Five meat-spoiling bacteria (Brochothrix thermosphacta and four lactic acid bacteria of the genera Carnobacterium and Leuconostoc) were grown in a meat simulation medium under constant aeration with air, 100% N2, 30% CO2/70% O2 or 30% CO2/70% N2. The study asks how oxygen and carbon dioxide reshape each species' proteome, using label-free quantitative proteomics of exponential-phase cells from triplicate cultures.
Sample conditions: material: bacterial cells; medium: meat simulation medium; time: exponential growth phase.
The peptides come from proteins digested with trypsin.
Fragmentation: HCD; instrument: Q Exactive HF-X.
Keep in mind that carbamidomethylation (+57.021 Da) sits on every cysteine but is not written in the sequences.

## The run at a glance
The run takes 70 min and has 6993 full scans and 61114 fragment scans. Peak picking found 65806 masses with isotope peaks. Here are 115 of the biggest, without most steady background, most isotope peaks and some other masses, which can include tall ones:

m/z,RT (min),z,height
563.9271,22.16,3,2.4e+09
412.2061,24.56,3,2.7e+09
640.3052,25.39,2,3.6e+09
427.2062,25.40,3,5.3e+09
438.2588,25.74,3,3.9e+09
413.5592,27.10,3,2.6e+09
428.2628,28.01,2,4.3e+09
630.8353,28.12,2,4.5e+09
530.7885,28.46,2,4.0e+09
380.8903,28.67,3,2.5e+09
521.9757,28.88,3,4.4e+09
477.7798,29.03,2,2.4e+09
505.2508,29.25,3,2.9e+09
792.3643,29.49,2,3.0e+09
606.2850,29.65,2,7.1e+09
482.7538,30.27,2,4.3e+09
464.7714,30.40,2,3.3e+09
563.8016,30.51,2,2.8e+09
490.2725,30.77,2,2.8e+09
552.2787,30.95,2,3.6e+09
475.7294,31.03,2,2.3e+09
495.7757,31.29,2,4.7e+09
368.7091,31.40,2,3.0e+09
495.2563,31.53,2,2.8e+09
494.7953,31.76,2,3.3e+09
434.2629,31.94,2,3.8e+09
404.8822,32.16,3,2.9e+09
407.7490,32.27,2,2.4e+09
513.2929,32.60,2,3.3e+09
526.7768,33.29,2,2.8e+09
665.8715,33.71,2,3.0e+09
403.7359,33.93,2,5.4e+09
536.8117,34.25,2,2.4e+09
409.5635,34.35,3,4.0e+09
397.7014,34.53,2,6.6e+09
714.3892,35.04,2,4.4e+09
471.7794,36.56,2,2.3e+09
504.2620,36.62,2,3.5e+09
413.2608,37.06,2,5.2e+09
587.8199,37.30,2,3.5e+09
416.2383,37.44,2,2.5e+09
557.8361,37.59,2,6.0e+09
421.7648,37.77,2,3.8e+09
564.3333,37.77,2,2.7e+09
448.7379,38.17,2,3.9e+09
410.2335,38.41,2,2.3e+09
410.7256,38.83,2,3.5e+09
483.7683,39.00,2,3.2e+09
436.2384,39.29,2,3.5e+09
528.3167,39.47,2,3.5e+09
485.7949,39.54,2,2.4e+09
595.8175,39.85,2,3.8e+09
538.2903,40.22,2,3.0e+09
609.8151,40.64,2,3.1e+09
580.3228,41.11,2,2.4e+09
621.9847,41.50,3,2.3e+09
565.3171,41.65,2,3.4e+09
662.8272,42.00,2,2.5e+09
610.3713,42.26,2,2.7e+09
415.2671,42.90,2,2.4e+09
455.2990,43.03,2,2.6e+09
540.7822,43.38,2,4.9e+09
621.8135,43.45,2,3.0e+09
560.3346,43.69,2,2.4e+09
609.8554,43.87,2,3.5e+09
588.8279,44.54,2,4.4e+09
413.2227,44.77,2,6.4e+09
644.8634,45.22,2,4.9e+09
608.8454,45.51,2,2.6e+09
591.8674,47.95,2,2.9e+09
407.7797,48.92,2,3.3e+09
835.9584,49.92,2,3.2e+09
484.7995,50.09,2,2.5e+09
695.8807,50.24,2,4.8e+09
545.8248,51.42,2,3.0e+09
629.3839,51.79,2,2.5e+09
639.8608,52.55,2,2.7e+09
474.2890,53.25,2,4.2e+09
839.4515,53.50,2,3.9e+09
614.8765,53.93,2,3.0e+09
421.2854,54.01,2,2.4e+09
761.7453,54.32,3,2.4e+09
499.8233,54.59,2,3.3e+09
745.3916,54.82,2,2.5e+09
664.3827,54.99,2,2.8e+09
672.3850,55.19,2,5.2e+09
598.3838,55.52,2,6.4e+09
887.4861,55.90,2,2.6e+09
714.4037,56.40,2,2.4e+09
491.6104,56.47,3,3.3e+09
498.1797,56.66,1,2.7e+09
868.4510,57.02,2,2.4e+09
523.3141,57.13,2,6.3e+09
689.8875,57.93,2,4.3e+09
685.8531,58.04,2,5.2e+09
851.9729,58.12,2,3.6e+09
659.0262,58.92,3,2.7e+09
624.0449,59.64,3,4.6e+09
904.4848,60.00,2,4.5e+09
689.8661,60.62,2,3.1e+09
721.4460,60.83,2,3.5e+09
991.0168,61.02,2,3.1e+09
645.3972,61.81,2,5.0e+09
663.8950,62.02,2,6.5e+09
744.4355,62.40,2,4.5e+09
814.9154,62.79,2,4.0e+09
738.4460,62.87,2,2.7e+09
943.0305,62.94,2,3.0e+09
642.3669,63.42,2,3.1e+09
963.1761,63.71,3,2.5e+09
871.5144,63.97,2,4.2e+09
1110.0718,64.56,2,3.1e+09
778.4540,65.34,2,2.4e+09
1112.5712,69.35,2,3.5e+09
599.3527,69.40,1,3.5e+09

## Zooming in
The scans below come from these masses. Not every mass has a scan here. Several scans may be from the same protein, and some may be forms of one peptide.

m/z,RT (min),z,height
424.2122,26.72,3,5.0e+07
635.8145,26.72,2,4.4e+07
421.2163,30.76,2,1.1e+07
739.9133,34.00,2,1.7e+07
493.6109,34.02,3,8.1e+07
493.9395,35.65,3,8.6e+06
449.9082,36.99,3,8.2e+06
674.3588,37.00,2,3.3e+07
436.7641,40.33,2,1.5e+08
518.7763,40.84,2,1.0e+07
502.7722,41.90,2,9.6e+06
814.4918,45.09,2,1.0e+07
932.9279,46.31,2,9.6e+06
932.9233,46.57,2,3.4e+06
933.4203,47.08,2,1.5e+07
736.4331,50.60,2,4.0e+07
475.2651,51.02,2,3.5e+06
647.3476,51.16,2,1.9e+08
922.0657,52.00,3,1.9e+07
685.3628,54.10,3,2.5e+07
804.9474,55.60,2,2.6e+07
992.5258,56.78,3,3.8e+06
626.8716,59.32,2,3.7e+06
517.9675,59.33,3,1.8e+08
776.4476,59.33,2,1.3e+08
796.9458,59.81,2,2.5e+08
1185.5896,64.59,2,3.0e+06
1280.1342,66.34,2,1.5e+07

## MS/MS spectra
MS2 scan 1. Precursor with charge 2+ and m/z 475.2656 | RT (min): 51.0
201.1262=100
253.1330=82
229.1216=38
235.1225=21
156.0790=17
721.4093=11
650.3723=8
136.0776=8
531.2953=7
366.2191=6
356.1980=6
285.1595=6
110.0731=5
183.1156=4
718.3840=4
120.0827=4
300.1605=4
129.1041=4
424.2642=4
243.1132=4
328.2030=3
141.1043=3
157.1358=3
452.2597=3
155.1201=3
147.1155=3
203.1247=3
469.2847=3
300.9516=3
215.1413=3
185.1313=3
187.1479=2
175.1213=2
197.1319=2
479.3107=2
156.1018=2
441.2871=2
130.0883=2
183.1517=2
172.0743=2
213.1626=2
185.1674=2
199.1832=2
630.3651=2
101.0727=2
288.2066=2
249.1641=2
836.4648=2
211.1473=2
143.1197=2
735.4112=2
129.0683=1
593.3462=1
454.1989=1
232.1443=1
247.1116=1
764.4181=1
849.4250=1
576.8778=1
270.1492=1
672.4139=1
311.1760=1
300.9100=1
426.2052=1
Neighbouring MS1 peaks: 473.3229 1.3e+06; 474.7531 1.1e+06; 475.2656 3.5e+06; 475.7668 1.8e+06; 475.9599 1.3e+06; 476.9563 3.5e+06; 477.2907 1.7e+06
Sequences that fit: {"DLAGNLLPH": 0.99}
Source protein: Glycine--tRNA ligase beta subunit (glyS, A0A7Z8G3R4)
Explained peaks: 101.0727 int AG-CO; 110.0731 imm(H); 129.0683 int AG; 156.0790 y1; 157.1358 int LA-CO; 172.0743 int GN; 183.1517 int LP-CO; 185.1313 int LA; 201.1262 a2; 211.1473 int LP; 229.1216 b2; 235.1225 y2-H2O; 243.1132 int AGN; 253.1330 y2; 285.1595 int GNL; 300.1605 b3; 356.1980 int LAGN; 366.2191 y3; 454.1989 b5-NH3; 593.3462 y5; 650.3723 y6; 721.4093 y7

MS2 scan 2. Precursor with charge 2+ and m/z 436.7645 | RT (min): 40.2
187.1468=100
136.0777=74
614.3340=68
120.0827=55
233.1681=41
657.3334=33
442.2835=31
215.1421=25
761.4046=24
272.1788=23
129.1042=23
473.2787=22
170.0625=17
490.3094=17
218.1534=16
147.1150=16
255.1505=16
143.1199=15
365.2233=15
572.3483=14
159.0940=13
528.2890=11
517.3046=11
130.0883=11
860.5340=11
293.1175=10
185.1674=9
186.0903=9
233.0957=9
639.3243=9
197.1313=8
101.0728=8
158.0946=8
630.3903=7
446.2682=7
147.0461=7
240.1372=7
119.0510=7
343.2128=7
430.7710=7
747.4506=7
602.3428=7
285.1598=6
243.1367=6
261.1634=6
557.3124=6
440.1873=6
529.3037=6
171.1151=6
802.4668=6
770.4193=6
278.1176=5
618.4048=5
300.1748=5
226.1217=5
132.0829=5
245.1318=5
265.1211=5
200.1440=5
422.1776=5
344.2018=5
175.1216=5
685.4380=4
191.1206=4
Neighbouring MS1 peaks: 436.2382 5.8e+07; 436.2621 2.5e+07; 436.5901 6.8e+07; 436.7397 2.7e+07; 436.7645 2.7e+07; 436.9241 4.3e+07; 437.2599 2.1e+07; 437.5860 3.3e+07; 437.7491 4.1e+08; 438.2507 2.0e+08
Sequences that fit: {"EILAGIEK": 0.75, "WIVPQTK as its M+1 isotope": 0.05, "none of these": 0.20}
Source protein: Glycine--tRNA ligase beta subunit (glyS, A0A7Z8G3R4), if the peptide is right
Explained peaks (first sequence): 129.1042 y1-H2O; 130.0883 y1-NH3; 147.1150 y1; 215.1421 a2; 243.1367 b2; 446.2682 y4; 517.3046 y5; 630.3903 y6
Probable second peptide in the scan: LFGDVAPR/2 at m/z 437.75, with 175.1216 y1; 261.1634 b2; 343.2128 y3; 442.2835 y4; 557.3124 y5; 614.3340 y6; 761.4046 y7

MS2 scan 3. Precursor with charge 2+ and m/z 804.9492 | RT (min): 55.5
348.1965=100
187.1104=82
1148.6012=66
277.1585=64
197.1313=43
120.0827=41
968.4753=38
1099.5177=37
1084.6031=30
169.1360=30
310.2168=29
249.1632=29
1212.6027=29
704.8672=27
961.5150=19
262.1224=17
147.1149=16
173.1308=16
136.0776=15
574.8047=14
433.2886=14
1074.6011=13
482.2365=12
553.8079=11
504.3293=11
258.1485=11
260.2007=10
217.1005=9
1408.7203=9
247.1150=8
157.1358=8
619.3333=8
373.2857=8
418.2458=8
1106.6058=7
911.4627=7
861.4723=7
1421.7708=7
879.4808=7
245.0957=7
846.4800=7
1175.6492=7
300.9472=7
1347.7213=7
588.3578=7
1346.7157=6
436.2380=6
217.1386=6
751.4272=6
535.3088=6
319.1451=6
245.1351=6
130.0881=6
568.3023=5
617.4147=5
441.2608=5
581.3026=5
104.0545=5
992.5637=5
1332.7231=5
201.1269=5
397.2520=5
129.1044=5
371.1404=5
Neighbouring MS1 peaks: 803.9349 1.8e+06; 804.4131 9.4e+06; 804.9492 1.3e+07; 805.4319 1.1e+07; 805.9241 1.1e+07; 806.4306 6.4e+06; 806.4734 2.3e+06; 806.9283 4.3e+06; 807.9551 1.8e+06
Sequences that fit: {"YLAIPEEVLVTSM[Oxidation]K": 0.90}
Source protein: Glycine--tRNA ligase beta subunit (glyS, A0A7Z8G3R4)
Explained peaks: 104.0545 imm(M); 129.1044 y1-H2O; 130.0881 y1-NH3; 136.0776 imm(Y); 147.1149 y1; 249.1632 a2; 277.1585 b2; 348.1965 b3; 482.2365 y4; 568.3023 int PEEVL; 574.8047 y10^2+; 581.3026 y5; 1084.6031 y10-CH4SO; 1148.6012 y10; 1332.7231 y12
Probable second peptide in the scan: SIPVIMGCYGIGVSR/2 at m/z 804.93, with 201.1269 b2; 397.2520 b4; 418.2458 y4; 588.3578 y6; 968.4753 y9; 1099.5177 y10; 1212.6027 y11; 1408.7203 y13

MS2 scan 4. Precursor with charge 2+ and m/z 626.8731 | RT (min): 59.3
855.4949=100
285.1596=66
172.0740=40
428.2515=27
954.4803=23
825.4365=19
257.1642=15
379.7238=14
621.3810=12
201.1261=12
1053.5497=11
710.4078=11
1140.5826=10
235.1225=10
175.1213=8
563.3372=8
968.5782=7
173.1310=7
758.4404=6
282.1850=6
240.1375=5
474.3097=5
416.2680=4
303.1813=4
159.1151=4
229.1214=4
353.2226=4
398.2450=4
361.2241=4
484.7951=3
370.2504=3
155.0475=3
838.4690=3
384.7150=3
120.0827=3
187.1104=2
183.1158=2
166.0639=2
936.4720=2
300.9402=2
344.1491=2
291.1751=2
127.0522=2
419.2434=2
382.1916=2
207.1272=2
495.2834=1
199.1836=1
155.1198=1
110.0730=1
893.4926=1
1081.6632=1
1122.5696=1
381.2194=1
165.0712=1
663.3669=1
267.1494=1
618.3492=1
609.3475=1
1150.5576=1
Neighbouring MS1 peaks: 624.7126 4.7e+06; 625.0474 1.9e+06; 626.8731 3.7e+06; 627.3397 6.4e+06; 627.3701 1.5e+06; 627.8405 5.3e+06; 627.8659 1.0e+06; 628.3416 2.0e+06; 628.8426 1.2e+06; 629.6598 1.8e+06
Sequences that fit: {"GNLLPHFISVR": 0.99}
Source protein: Glycine--tRNA ligase beta subunit (glyS, A0A7Z8G3R4)
Explained peaks: 110.0730 imm(H); 120.0827 imm(F); 155.0475 b2-NH3; 159.1151 int SV-CO; 172.0740 b2; 173.1310 int IS-CO; 175.1213 y1; 183.1158 int IS-H2O; 187.1104 int SV; 201.1261 int IS; 207.1272 int PH-CO; 235.1225 int PH; 257.1642 a3; 267.1494 b3-H2O; 285.1596 b3; 361.2241 y3; 370.2504 a4; 379.7238 y6^2+; 381.2194 b4-NH3; 382.1916 int PHF; 398.2450 b4; 419.2434 y7-H2O^2+; 428.2515 y7^2+; 474.3097 y4; 484.7951 y8^2+; 621.3810 y5; 758.4404 y6; 838.4690 y7-NH3; 855.4949 y7; 968.5782 y8; 1081.6632 y9

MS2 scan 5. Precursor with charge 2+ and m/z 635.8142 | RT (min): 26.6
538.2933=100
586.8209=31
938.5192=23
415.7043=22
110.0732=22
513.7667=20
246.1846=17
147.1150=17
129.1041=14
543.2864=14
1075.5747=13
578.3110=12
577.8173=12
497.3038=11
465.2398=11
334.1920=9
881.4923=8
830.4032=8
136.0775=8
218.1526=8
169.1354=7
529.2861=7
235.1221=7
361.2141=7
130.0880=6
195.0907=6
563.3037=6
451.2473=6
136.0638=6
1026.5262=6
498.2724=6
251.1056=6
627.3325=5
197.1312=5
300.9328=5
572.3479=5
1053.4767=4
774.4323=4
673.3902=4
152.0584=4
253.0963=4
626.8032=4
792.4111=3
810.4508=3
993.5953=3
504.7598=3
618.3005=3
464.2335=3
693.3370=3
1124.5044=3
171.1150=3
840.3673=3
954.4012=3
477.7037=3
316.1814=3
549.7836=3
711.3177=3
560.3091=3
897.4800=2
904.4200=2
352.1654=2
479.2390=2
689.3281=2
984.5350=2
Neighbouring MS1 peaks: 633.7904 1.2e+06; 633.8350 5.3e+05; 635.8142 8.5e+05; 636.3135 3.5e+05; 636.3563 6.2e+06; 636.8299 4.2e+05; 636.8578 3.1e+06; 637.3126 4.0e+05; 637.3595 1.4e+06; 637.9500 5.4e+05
Sequences that fit: {"N[Deamidated]GNSSHIENVAK": 0.95}
Source protein: Glycine--tRNA ligase beta subunit (glyS, A0A7Z8G3R4)
Explained peaks: 110.0732 imm(H); 129.1041 y1-H2O; 130.0880 y1-NH3; 147.1150 y1; 218.1526 y2; 477.7037 b9^2+; 543.2864 y5-NH3; 549.7836 y10^2+; 560.3091 y5; 626.8032 precursor-H2O^2+; 673.3902 y6; 711.3177 b7; 810.4508 y7; 840.3673 b8; 897.4800 y8; 954.4012 b9; 984.5350 y9; 1053.4767 b10; 1124.5044 b11

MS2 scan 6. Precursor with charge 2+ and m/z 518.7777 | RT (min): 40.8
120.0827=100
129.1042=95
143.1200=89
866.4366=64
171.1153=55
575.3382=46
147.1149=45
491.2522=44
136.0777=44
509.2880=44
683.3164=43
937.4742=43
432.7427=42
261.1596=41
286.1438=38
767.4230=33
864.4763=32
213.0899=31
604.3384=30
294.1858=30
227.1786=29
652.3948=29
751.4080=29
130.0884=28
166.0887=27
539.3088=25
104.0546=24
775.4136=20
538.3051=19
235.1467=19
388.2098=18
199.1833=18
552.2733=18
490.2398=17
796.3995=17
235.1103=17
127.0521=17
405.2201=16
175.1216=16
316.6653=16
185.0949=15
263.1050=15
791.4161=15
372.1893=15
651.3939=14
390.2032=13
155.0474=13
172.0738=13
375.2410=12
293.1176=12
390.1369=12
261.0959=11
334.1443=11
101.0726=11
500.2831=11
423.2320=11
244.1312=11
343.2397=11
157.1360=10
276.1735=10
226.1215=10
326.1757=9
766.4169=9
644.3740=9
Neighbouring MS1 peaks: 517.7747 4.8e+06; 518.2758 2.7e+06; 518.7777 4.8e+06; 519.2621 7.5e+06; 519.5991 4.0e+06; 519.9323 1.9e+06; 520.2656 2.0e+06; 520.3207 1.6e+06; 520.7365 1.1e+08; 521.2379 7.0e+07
Sequences that fit: {"VADFLTENK": 0.99}
Source protein: Glycine--tRNA ligase beta subunit (glyS, A0A7Z8G3R4)
Explained peaks: 120.0827 imm(F); 129.1042 y1-H2O; 130.0884 y1-NH3; 143.1200 a2; 147.1149 y1; 171.1153 b2; 244.1312 y2-NH3; 261.1596 y2; 286.1438 b3; 334.1443 int ADF; 372.1893 y3-H2O; 390.2032 y3; 491.2522 y4; 604.3384 y5; 751.4080 y6; 866.4366 y7; 937.4742 y8
Probable second peptide in the scan: FKNNQQIMEEFK/3 at m/z 519.26, with 276.1735 b2; 294.1858 y2; 423.2320 y3; 552.2733 y4; 683.3164 y5; 796.3995 y6

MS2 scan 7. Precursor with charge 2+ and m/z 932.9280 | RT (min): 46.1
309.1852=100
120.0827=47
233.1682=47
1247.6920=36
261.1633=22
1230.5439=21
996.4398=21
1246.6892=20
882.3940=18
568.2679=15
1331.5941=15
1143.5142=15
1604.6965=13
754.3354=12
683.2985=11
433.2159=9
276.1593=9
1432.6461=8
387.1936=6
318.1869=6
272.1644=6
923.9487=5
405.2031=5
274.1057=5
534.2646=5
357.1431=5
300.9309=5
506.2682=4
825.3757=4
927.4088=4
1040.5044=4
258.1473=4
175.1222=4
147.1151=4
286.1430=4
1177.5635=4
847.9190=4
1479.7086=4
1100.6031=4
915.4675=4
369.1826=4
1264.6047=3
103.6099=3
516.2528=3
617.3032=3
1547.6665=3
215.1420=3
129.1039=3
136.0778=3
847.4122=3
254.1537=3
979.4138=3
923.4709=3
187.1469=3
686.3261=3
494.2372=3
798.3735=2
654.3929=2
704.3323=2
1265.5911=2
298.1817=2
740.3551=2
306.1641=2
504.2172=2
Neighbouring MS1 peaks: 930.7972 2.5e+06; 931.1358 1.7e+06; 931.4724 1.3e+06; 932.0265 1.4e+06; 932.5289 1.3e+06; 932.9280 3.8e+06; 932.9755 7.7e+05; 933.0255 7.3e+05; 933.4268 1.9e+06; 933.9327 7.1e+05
Sequences that fit: {"FLGDTTSFNGAADYEEK": 0.99}
Source protein: Glycine--tRNA ligase beta subunit (glyS, A0A7Z8G3R4)
Explained peaks: 120.0827 imm(F); 129.1039 y1-H2O; 136.0778 imm(Y); 147.1151 y1; 233.1682 a2; 258.1473 y2-H2O; 261.1633 b2; 274.1057 int GDT; 276.1593 y2; 286.1430 int LGD; 318.1869 b3; 387.1936 y3-H2O; 405.2031 y3; 433.2159 b4; 516.2528 b5-H2O; 534.2646 b5; 568.2679 y4; 617.3032 b6-H2O; 683.2985 y5; 704.3323 b7-H2O; 754.3354 y6; 825.3757 y7; 882.3940 y8; 979.4138 y9-NH3; 996.4398 y9; 1143.5142 y10; 1230.5439 y11; 1331.5941 y12; 1432.6461 y13; 1547.6665 y14; 1604.6965 y15
Probable second peptide in the scan: GITINTSHIEYETETR/2 at m/z 932.47, with 175.1222 y1; 272.1644 b3; 506.2682 y4; 798.3735 y6; 1040.5044 y8; 1177.5635 y9; 1264.6047 y10

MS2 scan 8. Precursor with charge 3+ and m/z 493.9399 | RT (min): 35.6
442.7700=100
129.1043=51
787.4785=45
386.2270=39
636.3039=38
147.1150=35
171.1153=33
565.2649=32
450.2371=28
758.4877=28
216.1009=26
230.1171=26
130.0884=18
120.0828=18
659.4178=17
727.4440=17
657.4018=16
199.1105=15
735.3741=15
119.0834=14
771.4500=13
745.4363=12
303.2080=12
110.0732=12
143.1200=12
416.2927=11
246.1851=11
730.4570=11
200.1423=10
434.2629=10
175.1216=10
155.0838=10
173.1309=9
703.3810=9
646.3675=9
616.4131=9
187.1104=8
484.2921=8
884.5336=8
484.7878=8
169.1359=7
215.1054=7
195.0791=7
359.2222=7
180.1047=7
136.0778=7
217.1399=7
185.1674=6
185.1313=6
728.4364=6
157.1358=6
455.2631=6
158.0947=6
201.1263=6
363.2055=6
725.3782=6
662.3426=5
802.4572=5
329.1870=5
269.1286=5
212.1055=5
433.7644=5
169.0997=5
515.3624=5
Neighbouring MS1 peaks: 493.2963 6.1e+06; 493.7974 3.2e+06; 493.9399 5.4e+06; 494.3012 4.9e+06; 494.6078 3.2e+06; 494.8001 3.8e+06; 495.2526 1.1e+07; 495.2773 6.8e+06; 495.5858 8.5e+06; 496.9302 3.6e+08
Sequences that fit: {"LKEQFVVAN[Deamidated]SSTR": 0.99}
Source protein: Glycine--tRNA ligase beta subunit (glyS, A0A7Z8G3R4)
Explained peaks: 120.0828 imm(F); 158.0947 y1-NH3; 175.1216 y1; 363.2055 y3; 450.2371 y4; 565.2649 y5; 636.3039 y6; 646.3675 b5; 735.3741 y7; 745.4363 b6

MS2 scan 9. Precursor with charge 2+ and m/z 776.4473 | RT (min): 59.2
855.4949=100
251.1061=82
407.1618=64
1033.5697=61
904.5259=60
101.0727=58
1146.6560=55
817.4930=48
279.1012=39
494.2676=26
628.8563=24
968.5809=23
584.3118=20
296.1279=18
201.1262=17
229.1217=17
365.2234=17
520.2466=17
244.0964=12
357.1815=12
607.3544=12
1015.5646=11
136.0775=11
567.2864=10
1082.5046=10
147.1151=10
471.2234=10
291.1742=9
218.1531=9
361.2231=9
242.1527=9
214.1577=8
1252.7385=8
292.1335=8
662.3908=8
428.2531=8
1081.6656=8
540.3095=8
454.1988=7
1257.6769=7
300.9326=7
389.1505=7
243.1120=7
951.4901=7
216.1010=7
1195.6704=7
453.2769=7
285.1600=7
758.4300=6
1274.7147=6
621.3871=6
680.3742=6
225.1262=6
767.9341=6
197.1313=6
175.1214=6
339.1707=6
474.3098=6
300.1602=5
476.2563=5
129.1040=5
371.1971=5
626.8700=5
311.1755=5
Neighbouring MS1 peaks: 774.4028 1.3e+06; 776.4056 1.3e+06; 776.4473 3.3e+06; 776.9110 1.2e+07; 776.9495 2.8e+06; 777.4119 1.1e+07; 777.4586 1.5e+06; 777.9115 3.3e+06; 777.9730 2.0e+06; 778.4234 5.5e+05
Relative to scan 4, this peptide measures about 299.15 Da heavier. The two peak together, so the shorter may have broken off the longer in the ion source. Recurring here: that scan's y1, y3, y4, y7, y7^2+, y8 and y9. Shifted by that mass: scan 4's b2 to 471.2234 (b5 here), b3 to 584.3118 (b6 here).
Sequences that fit: {"DLAGNLLPHFISVR": 0.99}
Source protein: Glycine--tRNA ligase beta subunit (glyS, A0A7Z8G3R4)
Explained peaks: 175.1214 y1; 201.1262 a2; 229.1217 b2; 242.1527 int LAG; 243.1120 int AGN; 285.1600 int GNL; 300.1602 b3; 339.1707 b4-H2O; 357.1815 b4; 361.2231 y3; 428.2531 y7^2+; 454.1988 b5-NH3; 471.2234 b5; 474.3098 y4; 567.2864 b6-NH3; 584.3118 b6; 626.8700 y11^2+; 662.3908 y12^2+; 680.3742 b7-NH3; 767.9341 precursor-NH3^2+; 855.4949 y7; 968.5809 y8; 1081.6656 y9; 1252.7385 y11

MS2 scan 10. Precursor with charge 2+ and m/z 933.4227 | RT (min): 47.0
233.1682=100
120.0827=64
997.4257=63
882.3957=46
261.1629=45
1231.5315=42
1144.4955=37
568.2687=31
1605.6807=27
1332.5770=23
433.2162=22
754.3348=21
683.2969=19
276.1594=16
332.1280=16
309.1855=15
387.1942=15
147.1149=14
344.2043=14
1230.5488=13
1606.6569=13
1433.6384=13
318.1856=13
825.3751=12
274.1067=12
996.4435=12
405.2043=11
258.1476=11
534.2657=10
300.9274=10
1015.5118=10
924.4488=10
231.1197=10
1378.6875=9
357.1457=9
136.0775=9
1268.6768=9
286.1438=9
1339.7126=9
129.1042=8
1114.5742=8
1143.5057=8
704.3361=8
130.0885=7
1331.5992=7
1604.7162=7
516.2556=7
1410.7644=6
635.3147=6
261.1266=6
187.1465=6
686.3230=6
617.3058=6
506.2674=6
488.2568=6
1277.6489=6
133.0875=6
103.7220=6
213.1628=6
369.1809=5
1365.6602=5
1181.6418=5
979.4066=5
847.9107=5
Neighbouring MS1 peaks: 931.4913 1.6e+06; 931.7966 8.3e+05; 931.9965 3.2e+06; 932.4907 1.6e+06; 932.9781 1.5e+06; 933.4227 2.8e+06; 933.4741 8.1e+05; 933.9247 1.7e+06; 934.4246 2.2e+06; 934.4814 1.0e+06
Against scan 7, the neutral mass is about 0.99 Da heavier. Recurring here: that scan's y1, y2, y3, y4, y5, y6, y7 and y8. Moved by the same mass: scan 7's y9 to 997.4257, y10 to 1144.4955, y11 to 1231.5315, y12 to 1332.5770, y13 to 1433.6384.
Sequences that fit: {"FLGDTTSFN[Deamidated]GAADYEEK": 0.98}
Source protein: Glycine--tRNA ligase beta subunit (glyS, A0A7Z8G3R4)
Explained peaks: 120.0827 imm(F); 129.1042 y1-H2O; 130.0885 y1-NH3; 136.0775 imm(Y); 147.1149 y1; 233.1682 a2; 258.1476 y2-H2O; 261.1629 b2; 274.1067 int GDT; 276.1594 y2; 286.1438 int LGD; 318.1856 b3; 387.1942 y3-H2O; 405.2043 y3; 433.2162 b4; 506.2674 a5; 516.2556 b5-H2O; 534.2657 b5; 568.2687 y4; 617.3058 b6-H2O; 635.3147 b6; 683.2969 y5; 704.3361 b7-H2O; 754.3348 y6; 825.3751 y7; 882.3957 y8; 979.4066 y9-H2O; 997.4257 y9; 1144.4955 y10; 1231.5315 y11; 1332.5770 y12; 1433.6384 y13; 1605.6807 y15

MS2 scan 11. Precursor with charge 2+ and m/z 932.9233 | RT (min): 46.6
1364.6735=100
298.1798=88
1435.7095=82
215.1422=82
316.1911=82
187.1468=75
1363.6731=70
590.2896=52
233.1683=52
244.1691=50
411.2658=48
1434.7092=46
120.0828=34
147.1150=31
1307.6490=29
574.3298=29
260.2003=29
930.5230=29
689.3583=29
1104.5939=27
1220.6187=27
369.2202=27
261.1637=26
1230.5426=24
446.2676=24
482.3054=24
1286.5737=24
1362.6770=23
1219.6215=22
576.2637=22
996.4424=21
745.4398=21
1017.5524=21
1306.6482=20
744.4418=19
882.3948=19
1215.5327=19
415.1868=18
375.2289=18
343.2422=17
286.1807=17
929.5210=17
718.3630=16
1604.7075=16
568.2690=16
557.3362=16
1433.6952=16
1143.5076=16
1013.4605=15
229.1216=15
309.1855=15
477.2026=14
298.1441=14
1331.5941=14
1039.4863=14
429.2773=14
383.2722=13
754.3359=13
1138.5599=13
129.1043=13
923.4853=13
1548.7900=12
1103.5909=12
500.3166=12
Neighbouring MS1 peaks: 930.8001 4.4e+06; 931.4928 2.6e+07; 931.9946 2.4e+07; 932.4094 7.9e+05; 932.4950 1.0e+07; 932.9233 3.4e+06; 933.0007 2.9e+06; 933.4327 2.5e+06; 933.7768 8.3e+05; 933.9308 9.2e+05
Same precursor as scan 7 and at about the same time. Shared peaks include that scan's y4, y6, y8, y9, y10, y11, y12 and y15.
Sequences that fit: {"FLGDTTSFNGAADYEEK": 0.90}
Source protein: Glycine--tRNA ligase beta subunit (glyS, A0A7Z8G3R4)
Explained peaks: 120.0828 imm(F); 129.1043 y1-H2O; 147.1150 y1; 233.1683 a2; 261.1637 b2; 568.2690 y4; 754.3359 y6; 882.3948 y8; 996.4424 y9; 1143.5076 y10; 1230.5426 y11; 1331.5941 y12; 1604.7075 y15
Probable second peptide in the scan: TLTIAGSDSSGGAGIQADLK/2 at m/z 931.49, with 215.1422 b2; 260.2003 y2; 316.1911 b3; 375.2289 y3; 429.2773 b4; 446.2676 y4; 500.3166 b5; 557.3362 b6; 574.3298 y5; 929.5210 y10; 1103.5909 y12; 1362.6770 y15

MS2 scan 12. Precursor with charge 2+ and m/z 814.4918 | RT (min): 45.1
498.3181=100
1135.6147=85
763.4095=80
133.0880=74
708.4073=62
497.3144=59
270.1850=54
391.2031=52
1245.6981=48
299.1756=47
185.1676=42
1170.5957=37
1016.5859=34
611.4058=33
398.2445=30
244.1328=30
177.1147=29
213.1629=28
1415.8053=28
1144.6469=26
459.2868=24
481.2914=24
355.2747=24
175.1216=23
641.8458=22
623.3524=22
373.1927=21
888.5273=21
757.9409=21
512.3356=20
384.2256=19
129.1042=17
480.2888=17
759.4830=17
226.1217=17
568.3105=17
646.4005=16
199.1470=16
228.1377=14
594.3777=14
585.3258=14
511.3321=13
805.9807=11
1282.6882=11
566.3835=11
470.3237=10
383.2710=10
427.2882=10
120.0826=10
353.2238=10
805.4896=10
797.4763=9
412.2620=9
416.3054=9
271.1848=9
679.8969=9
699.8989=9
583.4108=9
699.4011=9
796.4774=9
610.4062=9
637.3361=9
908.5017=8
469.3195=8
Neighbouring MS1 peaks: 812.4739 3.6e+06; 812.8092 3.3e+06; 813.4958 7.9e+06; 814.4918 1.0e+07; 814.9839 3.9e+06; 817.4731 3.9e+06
Sequences that fit: {"IVGLTQQELTELKR": 0.90}
Source protein: Glycine--tRNA ligase beta subunit (glyS, A0A7Z8G3R4)
Explained peaks: 175.1216 y1; 185.1676 a2; 213.1629 b2; 270.1850 b3; 355.2747 a4; 383.2710 b4; 416.3054 y3; 623.3524 y10^2+; 646.4005 y5; 679.8969 y11^2+; 699.4011 y12-H2O^2+; 699.8989 y12-NH3^2+; 708.4073 y12^2+; 757.9409 y13^2+; 759.4830 y6; 888.5273 y7; 1016.5859 y8; 1144.6469 y9; 1245.6981 y10; 1415.8053 y12

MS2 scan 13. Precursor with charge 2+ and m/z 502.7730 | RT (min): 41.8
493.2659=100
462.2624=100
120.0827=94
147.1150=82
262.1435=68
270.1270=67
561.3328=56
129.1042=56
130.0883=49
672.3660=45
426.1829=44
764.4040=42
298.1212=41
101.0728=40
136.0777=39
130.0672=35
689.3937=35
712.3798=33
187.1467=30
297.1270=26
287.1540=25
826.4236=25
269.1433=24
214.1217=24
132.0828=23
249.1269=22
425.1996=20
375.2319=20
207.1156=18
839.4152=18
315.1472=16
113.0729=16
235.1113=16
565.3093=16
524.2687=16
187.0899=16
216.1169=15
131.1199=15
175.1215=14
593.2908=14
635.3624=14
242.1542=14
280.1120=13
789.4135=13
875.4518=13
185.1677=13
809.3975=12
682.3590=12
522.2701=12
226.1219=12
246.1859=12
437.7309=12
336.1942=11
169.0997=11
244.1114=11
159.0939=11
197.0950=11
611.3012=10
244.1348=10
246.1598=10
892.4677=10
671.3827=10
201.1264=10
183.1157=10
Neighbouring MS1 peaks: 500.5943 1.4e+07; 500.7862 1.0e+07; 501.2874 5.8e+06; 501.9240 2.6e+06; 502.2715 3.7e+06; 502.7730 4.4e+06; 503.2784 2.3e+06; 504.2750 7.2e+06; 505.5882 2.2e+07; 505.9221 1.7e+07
Sequences that fit: {"QWQVSLDK as its M+1 isotope": 0.99}
Source protein: Glycine--tRNA ligase beta subunit (glyS, A0A7Z8G3R4)
Explained peaks: 101.0728 a1; 129.1042 y1-H2O; 130.0883 y1-NH3; 147.1150 y1; 159.0939 imm(W); 183.1157 int SL-H2O; 201.1264 int SL; 244.1348 y2-H2O; 262.1435 y2; 287.1540 a2; 298.1212 b2-NH3; 315.1472 b2; 336.1942 y6-H2O^2+; 375.2319 y3; 425.1996 b3-H2O; 426.1829 b3-NH3; 462.2624 y4; 493.2659 precursor-H2O^2+; 524.2687 b4-H2O; 561.3328 y5; 611.3012 b5-H2O; 671.3827 y6-H2O; 672.3660 y6-NH3; 689.3937 y6; 839.4152 b7-H2O

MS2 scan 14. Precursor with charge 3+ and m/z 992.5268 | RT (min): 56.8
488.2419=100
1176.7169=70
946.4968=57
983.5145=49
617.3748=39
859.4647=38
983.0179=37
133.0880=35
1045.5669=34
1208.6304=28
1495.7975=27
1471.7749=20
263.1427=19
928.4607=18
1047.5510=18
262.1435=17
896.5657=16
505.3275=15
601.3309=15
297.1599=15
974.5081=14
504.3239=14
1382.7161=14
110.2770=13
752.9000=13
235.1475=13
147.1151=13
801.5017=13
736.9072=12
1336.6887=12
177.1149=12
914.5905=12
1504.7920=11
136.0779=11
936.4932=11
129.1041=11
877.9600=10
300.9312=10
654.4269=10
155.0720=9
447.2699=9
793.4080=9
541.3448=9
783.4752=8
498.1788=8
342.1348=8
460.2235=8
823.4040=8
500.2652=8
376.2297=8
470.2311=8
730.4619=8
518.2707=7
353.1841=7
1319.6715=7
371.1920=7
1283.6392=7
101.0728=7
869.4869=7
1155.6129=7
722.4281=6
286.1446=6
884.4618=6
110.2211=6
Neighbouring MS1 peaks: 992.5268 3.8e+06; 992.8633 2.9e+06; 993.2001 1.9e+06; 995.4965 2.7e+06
Sequences that fit: {"AKDLLLEIGLEEM[Oxidation]PAQYVSPSSEQLAK": 0.90}
Source protein: Glycine--tRNA ligase beta subunit (glyS, A0A7Z8G3R4)
Explained peaks: 101.0728 imm(Q); 129.1041 y1-H2O; 136.0779 imm(Y); 147.1151 y1; 297.1599 b3-H2O; 460.2235 int PAQY; 541.3448 b5; 654.4269 b6; 752.9000 y14^2+; 783.4752 b7; 859.4647 y8; 884.4618 b16^2+; 896.5657 b8; 946.4968 y9; 1045.5669 y10; 1208.6304 y11; 1319.6715 y12-NH3; 1336.6887 y12; 1471.7749 b13; 1504.7920 y14

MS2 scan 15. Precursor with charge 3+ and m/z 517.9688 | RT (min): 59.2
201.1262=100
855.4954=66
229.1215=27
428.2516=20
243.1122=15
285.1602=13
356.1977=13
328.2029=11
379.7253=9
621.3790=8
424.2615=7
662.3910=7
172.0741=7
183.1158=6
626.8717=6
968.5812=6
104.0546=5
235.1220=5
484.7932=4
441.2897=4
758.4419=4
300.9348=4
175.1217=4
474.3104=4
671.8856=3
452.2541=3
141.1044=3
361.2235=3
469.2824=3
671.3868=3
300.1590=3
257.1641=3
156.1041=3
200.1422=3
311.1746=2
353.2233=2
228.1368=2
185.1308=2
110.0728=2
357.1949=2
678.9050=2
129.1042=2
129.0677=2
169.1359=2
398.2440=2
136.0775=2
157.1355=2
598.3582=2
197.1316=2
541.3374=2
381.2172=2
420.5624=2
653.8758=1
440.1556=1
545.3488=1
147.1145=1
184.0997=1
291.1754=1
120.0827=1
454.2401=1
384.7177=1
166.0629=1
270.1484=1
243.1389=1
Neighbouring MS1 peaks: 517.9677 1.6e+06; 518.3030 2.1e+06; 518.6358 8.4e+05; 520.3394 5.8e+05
Same neutral mass as scan 9, at another charge and at about the same time. The peaks in common include scan 9's y1, y3, y4, y7, y7^2+, y8, y11^2+ and y12^2+.
Sequences that fit: {"DLAGNLLPHFISVR": 0.99}
Source protein: Glycine--tRNA ligase beta subunit (glyS, A0A7Z8G3R4)
Explained peaks: 110.0728 imm(H); 120.0827 imm(F); 129.0677 int AG; 157.1355 int LA-CO; 172.0741 int GN; 175.1217 y1; 185.1308 int LA; 200.1422 int NL-CO; 201.1262 a2; 228.1368 int NL; 229.1215 b2; 235.1220 int PH; 243.1122 int AGN; 257.1641 y2-NH3; 285.1602 int GNL; 300.1590 b3; 356.1977 int LAGN; 361.2235 y3; 379.7253 y6^2+; 398.2440 int GNLL; 428.2516 y7^2+; 474.3104 y4; 484.7932 y8^2+; 541.3374 y9^2+; 598.3582 y10^2+; 621.3790 y5; 626.8717 y11^2+; 653.8758 y12-NH3^2+; 662.3910 y12^2+; 758.4419 y6; 855.4954 y7; 968.5812 y8

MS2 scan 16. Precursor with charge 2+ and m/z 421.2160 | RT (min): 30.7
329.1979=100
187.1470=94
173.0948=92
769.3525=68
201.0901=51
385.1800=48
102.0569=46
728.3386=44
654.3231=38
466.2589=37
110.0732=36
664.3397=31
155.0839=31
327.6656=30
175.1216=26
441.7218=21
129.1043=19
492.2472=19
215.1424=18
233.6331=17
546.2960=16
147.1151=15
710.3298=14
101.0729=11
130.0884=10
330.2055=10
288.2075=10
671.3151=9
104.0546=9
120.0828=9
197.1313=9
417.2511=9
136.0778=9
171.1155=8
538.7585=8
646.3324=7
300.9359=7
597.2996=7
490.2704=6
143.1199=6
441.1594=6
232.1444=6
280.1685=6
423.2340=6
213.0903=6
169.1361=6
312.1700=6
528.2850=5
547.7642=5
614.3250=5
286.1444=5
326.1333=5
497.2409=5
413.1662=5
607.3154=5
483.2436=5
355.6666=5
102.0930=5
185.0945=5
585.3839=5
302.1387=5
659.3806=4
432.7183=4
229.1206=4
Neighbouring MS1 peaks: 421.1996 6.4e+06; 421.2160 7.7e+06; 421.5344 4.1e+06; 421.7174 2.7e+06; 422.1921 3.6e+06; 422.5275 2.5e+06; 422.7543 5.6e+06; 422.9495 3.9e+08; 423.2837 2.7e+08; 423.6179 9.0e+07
Sequences that fit: {"IGTM[Oxidation]FEK": 0.90}
Source protein: Glycine--tRNA ligase beta subunit (glyS, A0A7Z8G3R4)
Explained peaks: 104.0546 imm(M); 120.0828 imm(F); 130.0884 y1-NH3; 143.1199 a2; 147.1151 y1; 171.1155 b2; 355.6666 y6-H2O^2+; 671.3151 y5; 710.3298 y6-H2O; 728.3386 y6

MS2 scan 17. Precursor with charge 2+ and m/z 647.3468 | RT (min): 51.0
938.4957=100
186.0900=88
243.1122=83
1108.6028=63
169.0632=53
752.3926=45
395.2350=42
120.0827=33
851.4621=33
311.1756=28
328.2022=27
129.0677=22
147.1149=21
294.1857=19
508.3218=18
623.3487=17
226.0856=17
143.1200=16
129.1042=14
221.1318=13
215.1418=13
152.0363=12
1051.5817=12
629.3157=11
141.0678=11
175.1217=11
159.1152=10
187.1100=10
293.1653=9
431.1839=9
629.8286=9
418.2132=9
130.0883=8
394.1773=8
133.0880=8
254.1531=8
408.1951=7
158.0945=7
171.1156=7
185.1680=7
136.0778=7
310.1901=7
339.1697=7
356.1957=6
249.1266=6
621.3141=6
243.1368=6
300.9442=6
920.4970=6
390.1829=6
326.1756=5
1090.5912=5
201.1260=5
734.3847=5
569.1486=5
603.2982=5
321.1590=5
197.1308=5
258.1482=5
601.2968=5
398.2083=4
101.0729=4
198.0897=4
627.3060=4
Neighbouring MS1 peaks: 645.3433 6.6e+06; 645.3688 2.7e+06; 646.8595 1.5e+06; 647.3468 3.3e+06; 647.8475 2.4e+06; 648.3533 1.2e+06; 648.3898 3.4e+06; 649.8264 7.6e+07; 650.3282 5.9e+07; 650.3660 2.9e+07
Sequences that fit: {"GQGLSVEDITFK": 0.99}
Source protein: Glycine--tRNA ligase beta subunit (glyS, A0A7Z8G3R4)
Explained peaks: 101.0729 imm(Q); 120.0827 imm(F); 129.1042 y1-H2O; 130.0883 y1-NH3; 143.1200 int GL-CO; 147.1149 y1; 158.0945 a2; 159.1152 int SV-CO; 169.0632 b2-NH3; 171.1156 int GL; 186.0900 b2; 187.1100 int SV; 197.1308 int IT-H2O; 201.1260 int LS; 215.1418 int IT; 221.1318 int TF-CO; 226.0856 b3-NH3; 243.1122 b3; 249.1266 int TF; 258.1482 int GLS; 294.1857 y2; 328.2022 a4; 339.1697 b4-NH3; 356.1957 b4; 395.2350 y3; 431.1839 int SVED; 508.3218 y4; 623.3487 y5; 734.3847 y6-H2O; 752.3926 y6; 851.4621 y7; 938.4957 y8; 1051.5817 y9; 1090.5912 y10-H2O; 1108.6028 y10

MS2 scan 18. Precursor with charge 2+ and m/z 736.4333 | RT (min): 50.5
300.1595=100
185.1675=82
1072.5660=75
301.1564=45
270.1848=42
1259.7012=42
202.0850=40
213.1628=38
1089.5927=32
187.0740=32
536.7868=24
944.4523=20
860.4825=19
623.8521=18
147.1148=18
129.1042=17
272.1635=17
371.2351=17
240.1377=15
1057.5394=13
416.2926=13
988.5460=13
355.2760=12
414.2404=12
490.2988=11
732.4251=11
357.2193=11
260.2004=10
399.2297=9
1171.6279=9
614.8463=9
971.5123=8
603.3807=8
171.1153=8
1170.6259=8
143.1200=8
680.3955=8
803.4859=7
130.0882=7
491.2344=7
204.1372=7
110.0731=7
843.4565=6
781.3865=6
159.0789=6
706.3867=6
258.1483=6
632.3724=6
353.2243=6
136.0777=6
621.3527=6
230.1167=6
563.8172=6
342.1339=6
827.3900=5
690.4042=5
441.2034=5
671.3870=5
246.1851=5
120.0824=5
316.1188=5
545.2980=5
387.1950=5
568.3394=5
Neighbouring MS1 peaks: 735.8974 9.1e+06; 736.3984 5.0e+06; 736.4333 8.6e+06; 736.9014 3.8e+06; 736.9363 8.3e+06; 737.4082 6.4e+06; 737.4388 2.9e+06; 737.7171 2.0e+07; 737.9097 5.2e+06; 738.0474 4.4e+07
Relative to scan 12, this peptide measures about 156.12 Da lighter. Recurring here: scan 12's b2 and b3. Moved by the same mass: that scan's y6 to 603.3807 (y5 here), y7 to 732.4251 (y6 here), y8 to 860.4825 (y7 here), y9 to 988.5460 (y8 here), y10 to 1089.5927 (y9 here).
Sequences that fit: {"IVGLTQQELTELK": 0.99}
Source protein: Glycine--tRNA ligase beta subunit (glyS, A0A7Z8G3R4)
Explained peaks: 129.1042 y1-H2O; 130.0882 y1-NH3; 143.1200 int GL-CO; 147.1148 y1; 171.1153 int GL; 185.1675 a2; 213.1628 b2; 230.1167 int TQ; 260.2004 y2; 270.1848 b3; 272.1635 int GLT; 371.2351 y3-H2O; 490.2988 y4; 536.7868 y9-NH3^2+; 545.2980 y9^2+; 603.3807 y5; 621.3527 y11-H2O^2+; 732.4251 y6; 843.4565 y7-NH3; 860.4825 y7; 971.5123 y8-NH3; 988.5460 y8; 1072.5660 y9-NH3; 1089.5927 y9; 1259.7012 y11
Probable second peptide in the scan: SNVLIYSDTSLMK/2 at m/z 735.89, with 202.0850 b2; 301.1564 b3; 414.2404 b4; 781.3865 y7; 944.4523 y8; 1057.5394 y9; 1170.6259 y10

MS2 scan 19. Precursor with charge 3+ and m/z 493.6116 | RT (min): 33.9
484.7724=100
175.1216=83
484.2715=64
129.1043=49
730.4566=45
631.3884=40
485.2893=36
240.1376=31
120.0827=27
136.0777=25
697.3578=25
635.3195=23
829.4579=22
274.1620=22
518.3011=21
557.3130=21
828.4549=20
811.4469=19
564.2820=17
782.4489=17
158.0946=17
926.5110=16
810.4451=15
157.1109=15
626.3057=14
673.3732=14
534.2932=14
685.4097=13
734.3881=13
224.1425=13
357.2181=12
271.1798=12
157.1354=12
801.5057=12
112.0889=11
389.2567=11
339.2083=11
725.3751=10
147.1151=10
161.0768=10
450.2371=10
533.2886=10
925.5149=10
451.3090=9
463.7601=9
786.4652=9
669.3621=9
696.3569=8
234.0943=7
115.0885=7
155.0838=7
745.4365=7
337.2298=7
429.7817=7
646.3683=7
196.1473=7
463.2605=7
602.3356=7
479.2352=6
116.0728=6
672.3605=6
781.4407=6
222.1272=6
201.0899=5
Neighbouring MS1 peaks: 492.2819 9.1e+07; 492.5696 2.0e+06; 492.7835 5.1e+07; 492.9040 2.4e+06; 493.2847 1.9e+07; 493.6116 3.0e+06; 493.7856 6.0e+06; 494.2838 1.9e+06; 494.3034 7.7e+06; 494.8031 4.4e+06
Against scan 8, the neutral mass is about 0.98 Da lighter. The peaks in common include that scan's b5, b6, y1 and y4. Shifted by that mass: scan 8's y5 to 564.2820, y6 to 635.3195, y7 to 734.3881.
Sequences that fit: {"LKEQFVVANSSTR": 0.99}
Source protein: Glycine--tRNA ligase beta subunit (glyS, A0A7Z8G3R4)
Explained peaks: 112.0889 imm(R-NH3); 120.0827 imm(F); 157.1109 y1-H2O; 158.0946 y1-NH3; 175.1216 y1; 450.2371 y4; 564.2820 y5; 602.3356 b11^2+; 635.3195 y6; 646.3683 b5; 734.3881 y7; 745.4365 b6

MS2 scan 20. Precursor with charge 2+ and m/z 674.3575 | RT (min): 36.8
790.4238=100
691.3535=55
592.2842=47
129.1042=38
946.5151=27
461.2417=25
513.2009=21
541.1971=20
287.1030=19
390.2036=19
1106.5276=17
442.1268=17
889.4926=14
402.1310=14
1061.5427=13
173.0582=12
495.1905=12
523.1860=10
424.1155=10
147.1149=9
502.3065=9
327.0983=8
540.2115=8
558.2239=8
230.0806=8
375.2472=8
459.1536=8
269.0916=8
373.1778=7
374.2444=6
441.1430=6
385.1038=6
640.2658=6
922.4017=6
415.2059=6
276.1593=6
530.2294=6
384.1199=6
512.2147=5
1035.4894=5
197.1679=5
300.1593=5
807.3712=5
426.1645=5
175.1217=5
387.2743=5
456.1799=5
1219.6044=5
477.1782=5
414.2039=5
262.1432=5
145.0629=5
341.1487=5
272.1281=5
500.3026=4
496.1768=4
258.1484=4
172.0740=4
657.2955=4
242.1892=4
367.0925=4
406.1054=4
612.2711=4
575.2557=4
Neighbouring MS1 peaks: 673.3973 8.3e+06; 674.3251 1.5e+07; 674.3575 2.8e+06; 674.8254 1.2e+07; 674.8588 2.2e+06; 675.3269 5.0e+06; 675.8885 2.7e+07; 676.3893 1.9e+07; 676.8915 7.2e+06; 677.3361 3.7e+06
Sequences that fit: {"KIALDSEGNWSK": 0.90}
Source protein: Glycine--tRNA ligase beta subunit (glyS, A0A7Z8G3R4)
Explained peaks: 129.1042 y1-H2O; 147.1149 y1; 242.1892 b2; 807.3712 y7; 922.4017 y8; 1035.4894 y9; 1106.5276 y10; 1219.6044 y11
Probable second peptide in the scan: DGNDGVVVMANEK/2 at m/z 674.33, with 173.0582 b2; 276.1593 y2; 287.1030 b3; 390.2036 y3; 402.1310 b4; 459.1536 b5; 461.2417 y4; 558.2239 b6; 592.2842 y5; 657.2955 b7; 691.3535 y6; 790.4238 y7; 889.4926 y8; 946.5151 y9; 1061.5427 y10

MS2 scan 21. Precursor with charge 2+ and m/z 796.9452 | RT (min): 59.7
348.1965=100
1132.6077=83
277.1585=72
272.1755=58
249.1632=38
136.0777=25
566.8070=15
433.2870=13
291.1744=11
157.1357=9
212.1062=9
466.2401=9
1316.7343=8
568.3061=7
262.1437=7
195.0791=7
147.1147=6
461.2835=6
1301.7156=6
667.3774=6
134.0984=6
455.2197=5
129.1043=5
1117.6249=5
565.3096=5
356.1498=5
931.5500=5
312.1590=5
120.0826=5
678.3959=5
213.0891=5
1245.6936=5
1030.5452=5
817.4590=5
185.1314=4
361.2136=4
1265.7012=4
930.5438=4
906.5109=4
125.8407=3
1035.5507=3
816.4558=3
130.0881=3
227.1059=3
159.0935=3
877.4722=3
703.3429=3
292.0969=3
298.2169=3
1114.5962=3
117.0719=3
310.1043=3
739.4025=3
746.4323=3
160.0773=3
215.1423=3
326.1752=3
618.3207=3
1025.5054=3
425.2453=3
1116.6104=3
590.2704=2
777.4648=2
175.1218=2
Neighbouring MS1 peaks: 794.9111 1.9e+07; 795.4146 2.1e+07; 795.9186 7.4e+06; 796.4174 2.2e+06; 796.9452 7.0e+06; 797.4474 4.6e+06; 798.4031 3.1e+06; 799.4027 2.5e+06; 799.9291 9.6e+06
Compared with scan 3, the neutral mass is about 16.01 Da lighter. Recurring here: that scan's b2, b3 and y1. Moved by the same mass, divided by the ion's charge: that scan's y4 to 466.2401, y10 to 1132.6077, y10^2+ to 566.8070, y12 to 1316.7343.
Sequences that fit: {"YLAIPEEVLVTSMK": 0.99}
Source protein: Glycine--tRNA ligase beta subunit (glyS, A0A7Z8G3R4)
Explained peaks: 129.1043 y1-H2O; 130.0881 y1-NH3; 136.0777 imm(Y); 147.1147 y1; 157.1357 int LA-CO; 185.1314 int LA; 227.1059 int PE; 249.1632 a2; 277.1585 b2; 298.2169 int LAI; 348.1965 b3; 356.1498 int PEE; 433.2870 a4; 455.2197 int PEEV; 461.2835 b4; 466.2401 y4; 565.3096 y5; 566.8070 y10^2+; 568.3061 int PEEVL; 667.3774 int PEEVLV; 678.3959 y6; 777.4648 y7; 906.5109 y8; 1035.5507 y9; 1114.5962 y10-H2O; 1132.6077 y10; 1245.6936 y11; 1316.7343 y12

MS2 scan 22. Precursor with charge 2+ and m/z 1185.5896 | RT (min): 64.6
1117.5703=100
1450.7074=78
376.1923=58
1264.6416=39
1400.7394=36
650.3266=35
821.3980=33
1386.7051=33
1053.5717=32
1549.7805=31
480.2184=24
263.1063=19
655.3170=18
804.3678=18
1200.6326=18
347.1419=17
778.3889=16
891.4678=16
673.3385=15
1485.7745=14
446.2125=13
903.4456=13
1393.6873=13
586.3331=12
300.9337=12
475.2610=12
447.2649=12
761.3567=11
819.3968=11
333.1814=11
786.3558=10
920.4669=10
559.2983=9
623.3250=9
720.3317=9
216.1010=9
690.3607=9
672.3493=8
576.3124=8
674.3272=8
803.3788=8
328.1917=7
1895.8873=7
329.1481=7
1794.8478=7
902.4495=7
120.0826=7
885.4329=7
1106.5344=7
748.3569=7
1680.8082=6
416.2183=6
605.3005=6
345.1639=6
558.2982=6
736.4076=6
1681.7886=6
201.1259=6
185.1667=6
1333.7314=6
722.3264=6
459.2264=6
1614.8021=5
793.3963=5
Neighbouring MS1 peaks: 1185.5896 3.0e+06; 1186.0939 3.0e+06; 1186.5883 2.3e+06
Sequences that fit: {"FDLVTNMVGEFPELQGIM[Oxidation]GEK": 0.99}
Source protein: Glycine--tRNA ligase beta subunit (glyS, A0A7Z8G3R4)
Explained peaks: 120.0826 imm(F); 201.1259 int VT; 216.1010 int TN; 263.1063 b2; 328.1917 int DLV; 333.1814 y3; 345.1639 int NMV; 347.1419 int TNM; 376.1923 b3; 416.2183 y4-CH4SO; 446.2125 int VTNM; 447.2649 a4; 475.2610 b4; 480.2184 y4; 558.2982 b5-H2O; 576.3124 b5; 650.3266 y6; 672.3493 b6-H2O; 690.3607 b6; 761.3567 y7-NH3; 778.3889 y7; 803.3788 b7-H2O; 804.3678 b7-NH3; 821.3980 b7; 891.4678 y8; 902.4495 b8-H2O; 903.4456 b8-NH3; 920.4669 b8; 1053.5717 y10-CH4SO; 1106.5344 b10; 1117.5703 y10; 1264.6416 y11; 1386.7051 y13-CH4SO; 1393.6873 y12; 1450.7074 y13; 1485.7745 y14-CH4SO; 1549.7805 y14; 1680.8082 y15

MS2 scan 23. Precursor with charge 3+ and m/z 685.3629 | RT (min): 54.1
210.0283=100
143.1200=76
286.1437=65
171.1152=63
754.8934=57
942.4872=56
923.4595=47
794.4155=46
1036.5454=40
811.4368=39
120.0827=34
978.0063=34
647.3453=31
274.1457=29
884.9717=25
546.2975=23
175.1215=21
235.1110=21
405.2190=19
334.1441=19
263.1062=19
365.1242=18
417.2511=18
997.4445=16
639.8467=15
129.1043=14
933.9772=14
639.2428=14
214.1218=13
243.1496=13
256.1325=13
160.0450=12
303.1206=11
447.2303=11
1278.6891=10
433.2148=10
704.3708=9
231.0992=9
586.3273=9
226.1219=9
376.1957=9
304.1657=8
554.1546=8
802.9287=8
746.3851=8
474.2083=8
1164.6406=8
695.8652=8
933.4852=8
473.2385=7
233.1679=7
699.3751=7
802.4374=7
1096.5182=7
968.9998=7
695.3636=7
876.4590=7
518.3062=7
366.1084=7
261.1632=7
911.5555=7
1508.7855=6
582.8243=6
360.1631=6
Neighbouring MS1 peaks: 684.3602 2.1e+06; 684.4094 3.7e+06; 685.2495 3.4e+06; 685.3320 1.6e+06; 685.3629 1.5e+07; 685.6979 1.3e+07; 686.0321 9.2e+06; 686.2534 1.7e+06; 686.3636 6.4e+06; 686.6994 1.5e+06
Against scan 6, this peptide measures about 1017.53 Da heavier. Shared peaks include that scan's b2 and b3. Shifted by that mass: scan 6's y1 to 1164.6406 (y9 here), y2 to 1278.6891 (y10 here).
Sequences that fit: {"VADFLTENKLEFTEIER": 0.99}
Source protein: Glycine--tRNA ligase beta subunit (glyS, A0A7Z8G3R4)
Explained peaks: 120.0827 imm(F); 143.1200 a2; 171.1152 b2; 175.1215 y1; 231.0992 int TE; 233.1679 int FL-CO; 235.1110 int DF-CO; 243.1496 int NK; 261.1632 int FL; 263.1062 int DF; 286.1437 b3; 304.1657 y2; 334.1441 int ADF; 405.2190 a4; 417.2511 y3; 433.2148 b4; 447.2303 int ADFL; 473.2385 int TENK; 518.3062 a5; 546.2975 b5; 582.8243 y9^2+; 639.8467 y10^2+; 647.3453 b6; 695.3636 b12-H2O^2+; 695.8652 b12-H2O^2+ isotope; 704.3708 b12^2+; 746.3851 b13-NH3^2+; 754.8934 b13^2+; 794.4155 y6; 802.4374 y13-H2O^2+; 802.9287 y13-NH3^2+; 811.4368 y13^2+; 876.4590 y14-NH3^2+; 884.9717 y14^2+; 923.4595 y7; 933.4852 y15-H2O^2+; 933.9772 y15-NH3^2+; 942.4872 y15^2+; 968.9998 y16-H2O^2+; 978.0063 y16^2+; 1036.5454 y8; 1164.6406 y9; 1278.6891 y10; 1508.7855 b13

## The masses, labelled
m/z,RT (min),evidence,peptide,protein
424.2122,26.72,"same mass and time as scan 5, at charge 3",N[Deamidated]GNSSHIENVAK,glyS
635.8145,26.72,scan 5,N[Deamidated]GNSSHIENVAK,glyS
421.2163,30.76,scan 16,IGTM[Oxidation]FEK,glyS
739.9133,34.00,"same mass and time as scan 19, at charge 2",LKEQFVVANSSTR,glyS
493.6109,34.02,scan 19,LKEQFVVANSSTR,glyS
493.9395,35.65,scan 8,LKEQFVVAN[Deamidated]SSTR,glyS
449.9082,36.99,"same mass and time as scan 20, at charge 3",KIALDSEGNWSK,glyS
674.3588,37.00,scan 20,KIALDSEGNWSK,glyS
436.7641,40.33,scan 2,EILAGIEK (uncertain),"glyS, if the peptide is right"
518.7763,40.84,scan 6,VADFLTENK,glyS
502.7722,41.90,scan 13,QWQVSLDK as its M+1 isotope,glyS
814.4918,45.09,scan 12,IVGLTQQELTELKR,glyS
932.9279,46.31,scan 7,FLGDTTSFNGAADYEEK,glyS
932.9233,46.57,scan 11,FLGDTTSFNGAADYEEK,glyS
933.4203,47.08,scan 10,FLGDTTSFN[Deamidated]GAADYEEK,glyS
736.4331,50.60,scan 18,IVGLTQQELTELK,glyS
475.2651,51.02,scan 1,DLAGNLLPH,glyS
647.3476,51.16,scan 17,GQGLSVEDITFK,glyS
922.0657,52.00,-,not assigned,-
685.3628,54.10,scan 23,VADFLTENKLEFTEIER,glyS
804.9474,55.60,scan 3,YLAIPEEVLVTSM[Oxidation]K,glyS
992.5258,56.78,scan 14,AKDLLLEIGLEEM[Oxidation]PAQYVSPSSEQLAK,glyS
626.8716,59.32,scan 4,GNLLPHFISVR,glyS
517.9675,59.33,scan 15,DLAGNLLPHFISVR,glyS
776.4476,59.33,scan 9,DLAGNLLPHFISVR,glyS
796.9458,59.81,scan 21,YLAIPEEVLVTSMK,glyS
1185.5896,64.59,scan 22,FDLVTNMVGEFPELQGIM[Oxidation]GEK,glyS
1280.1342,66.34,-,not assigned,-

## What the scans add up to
- Scans 1, 3, 4, 5, 6, 7, 8, 9, 10, 11, 12, 13, 14, 15, 16, 17, 18, 19, 20, 21, 22 and 23: 17 peptides of Glycine--tRNA ligase beta subunit (glyS, A0A7Z8G3R4). These scans cover residues 2-28, 30-46, 77-88, 96-107, 189-218, 234-241, 265-278, 288-313, 354-360, 374-387 and 394-414 of its 694 residues. Scan 2 may belong here too.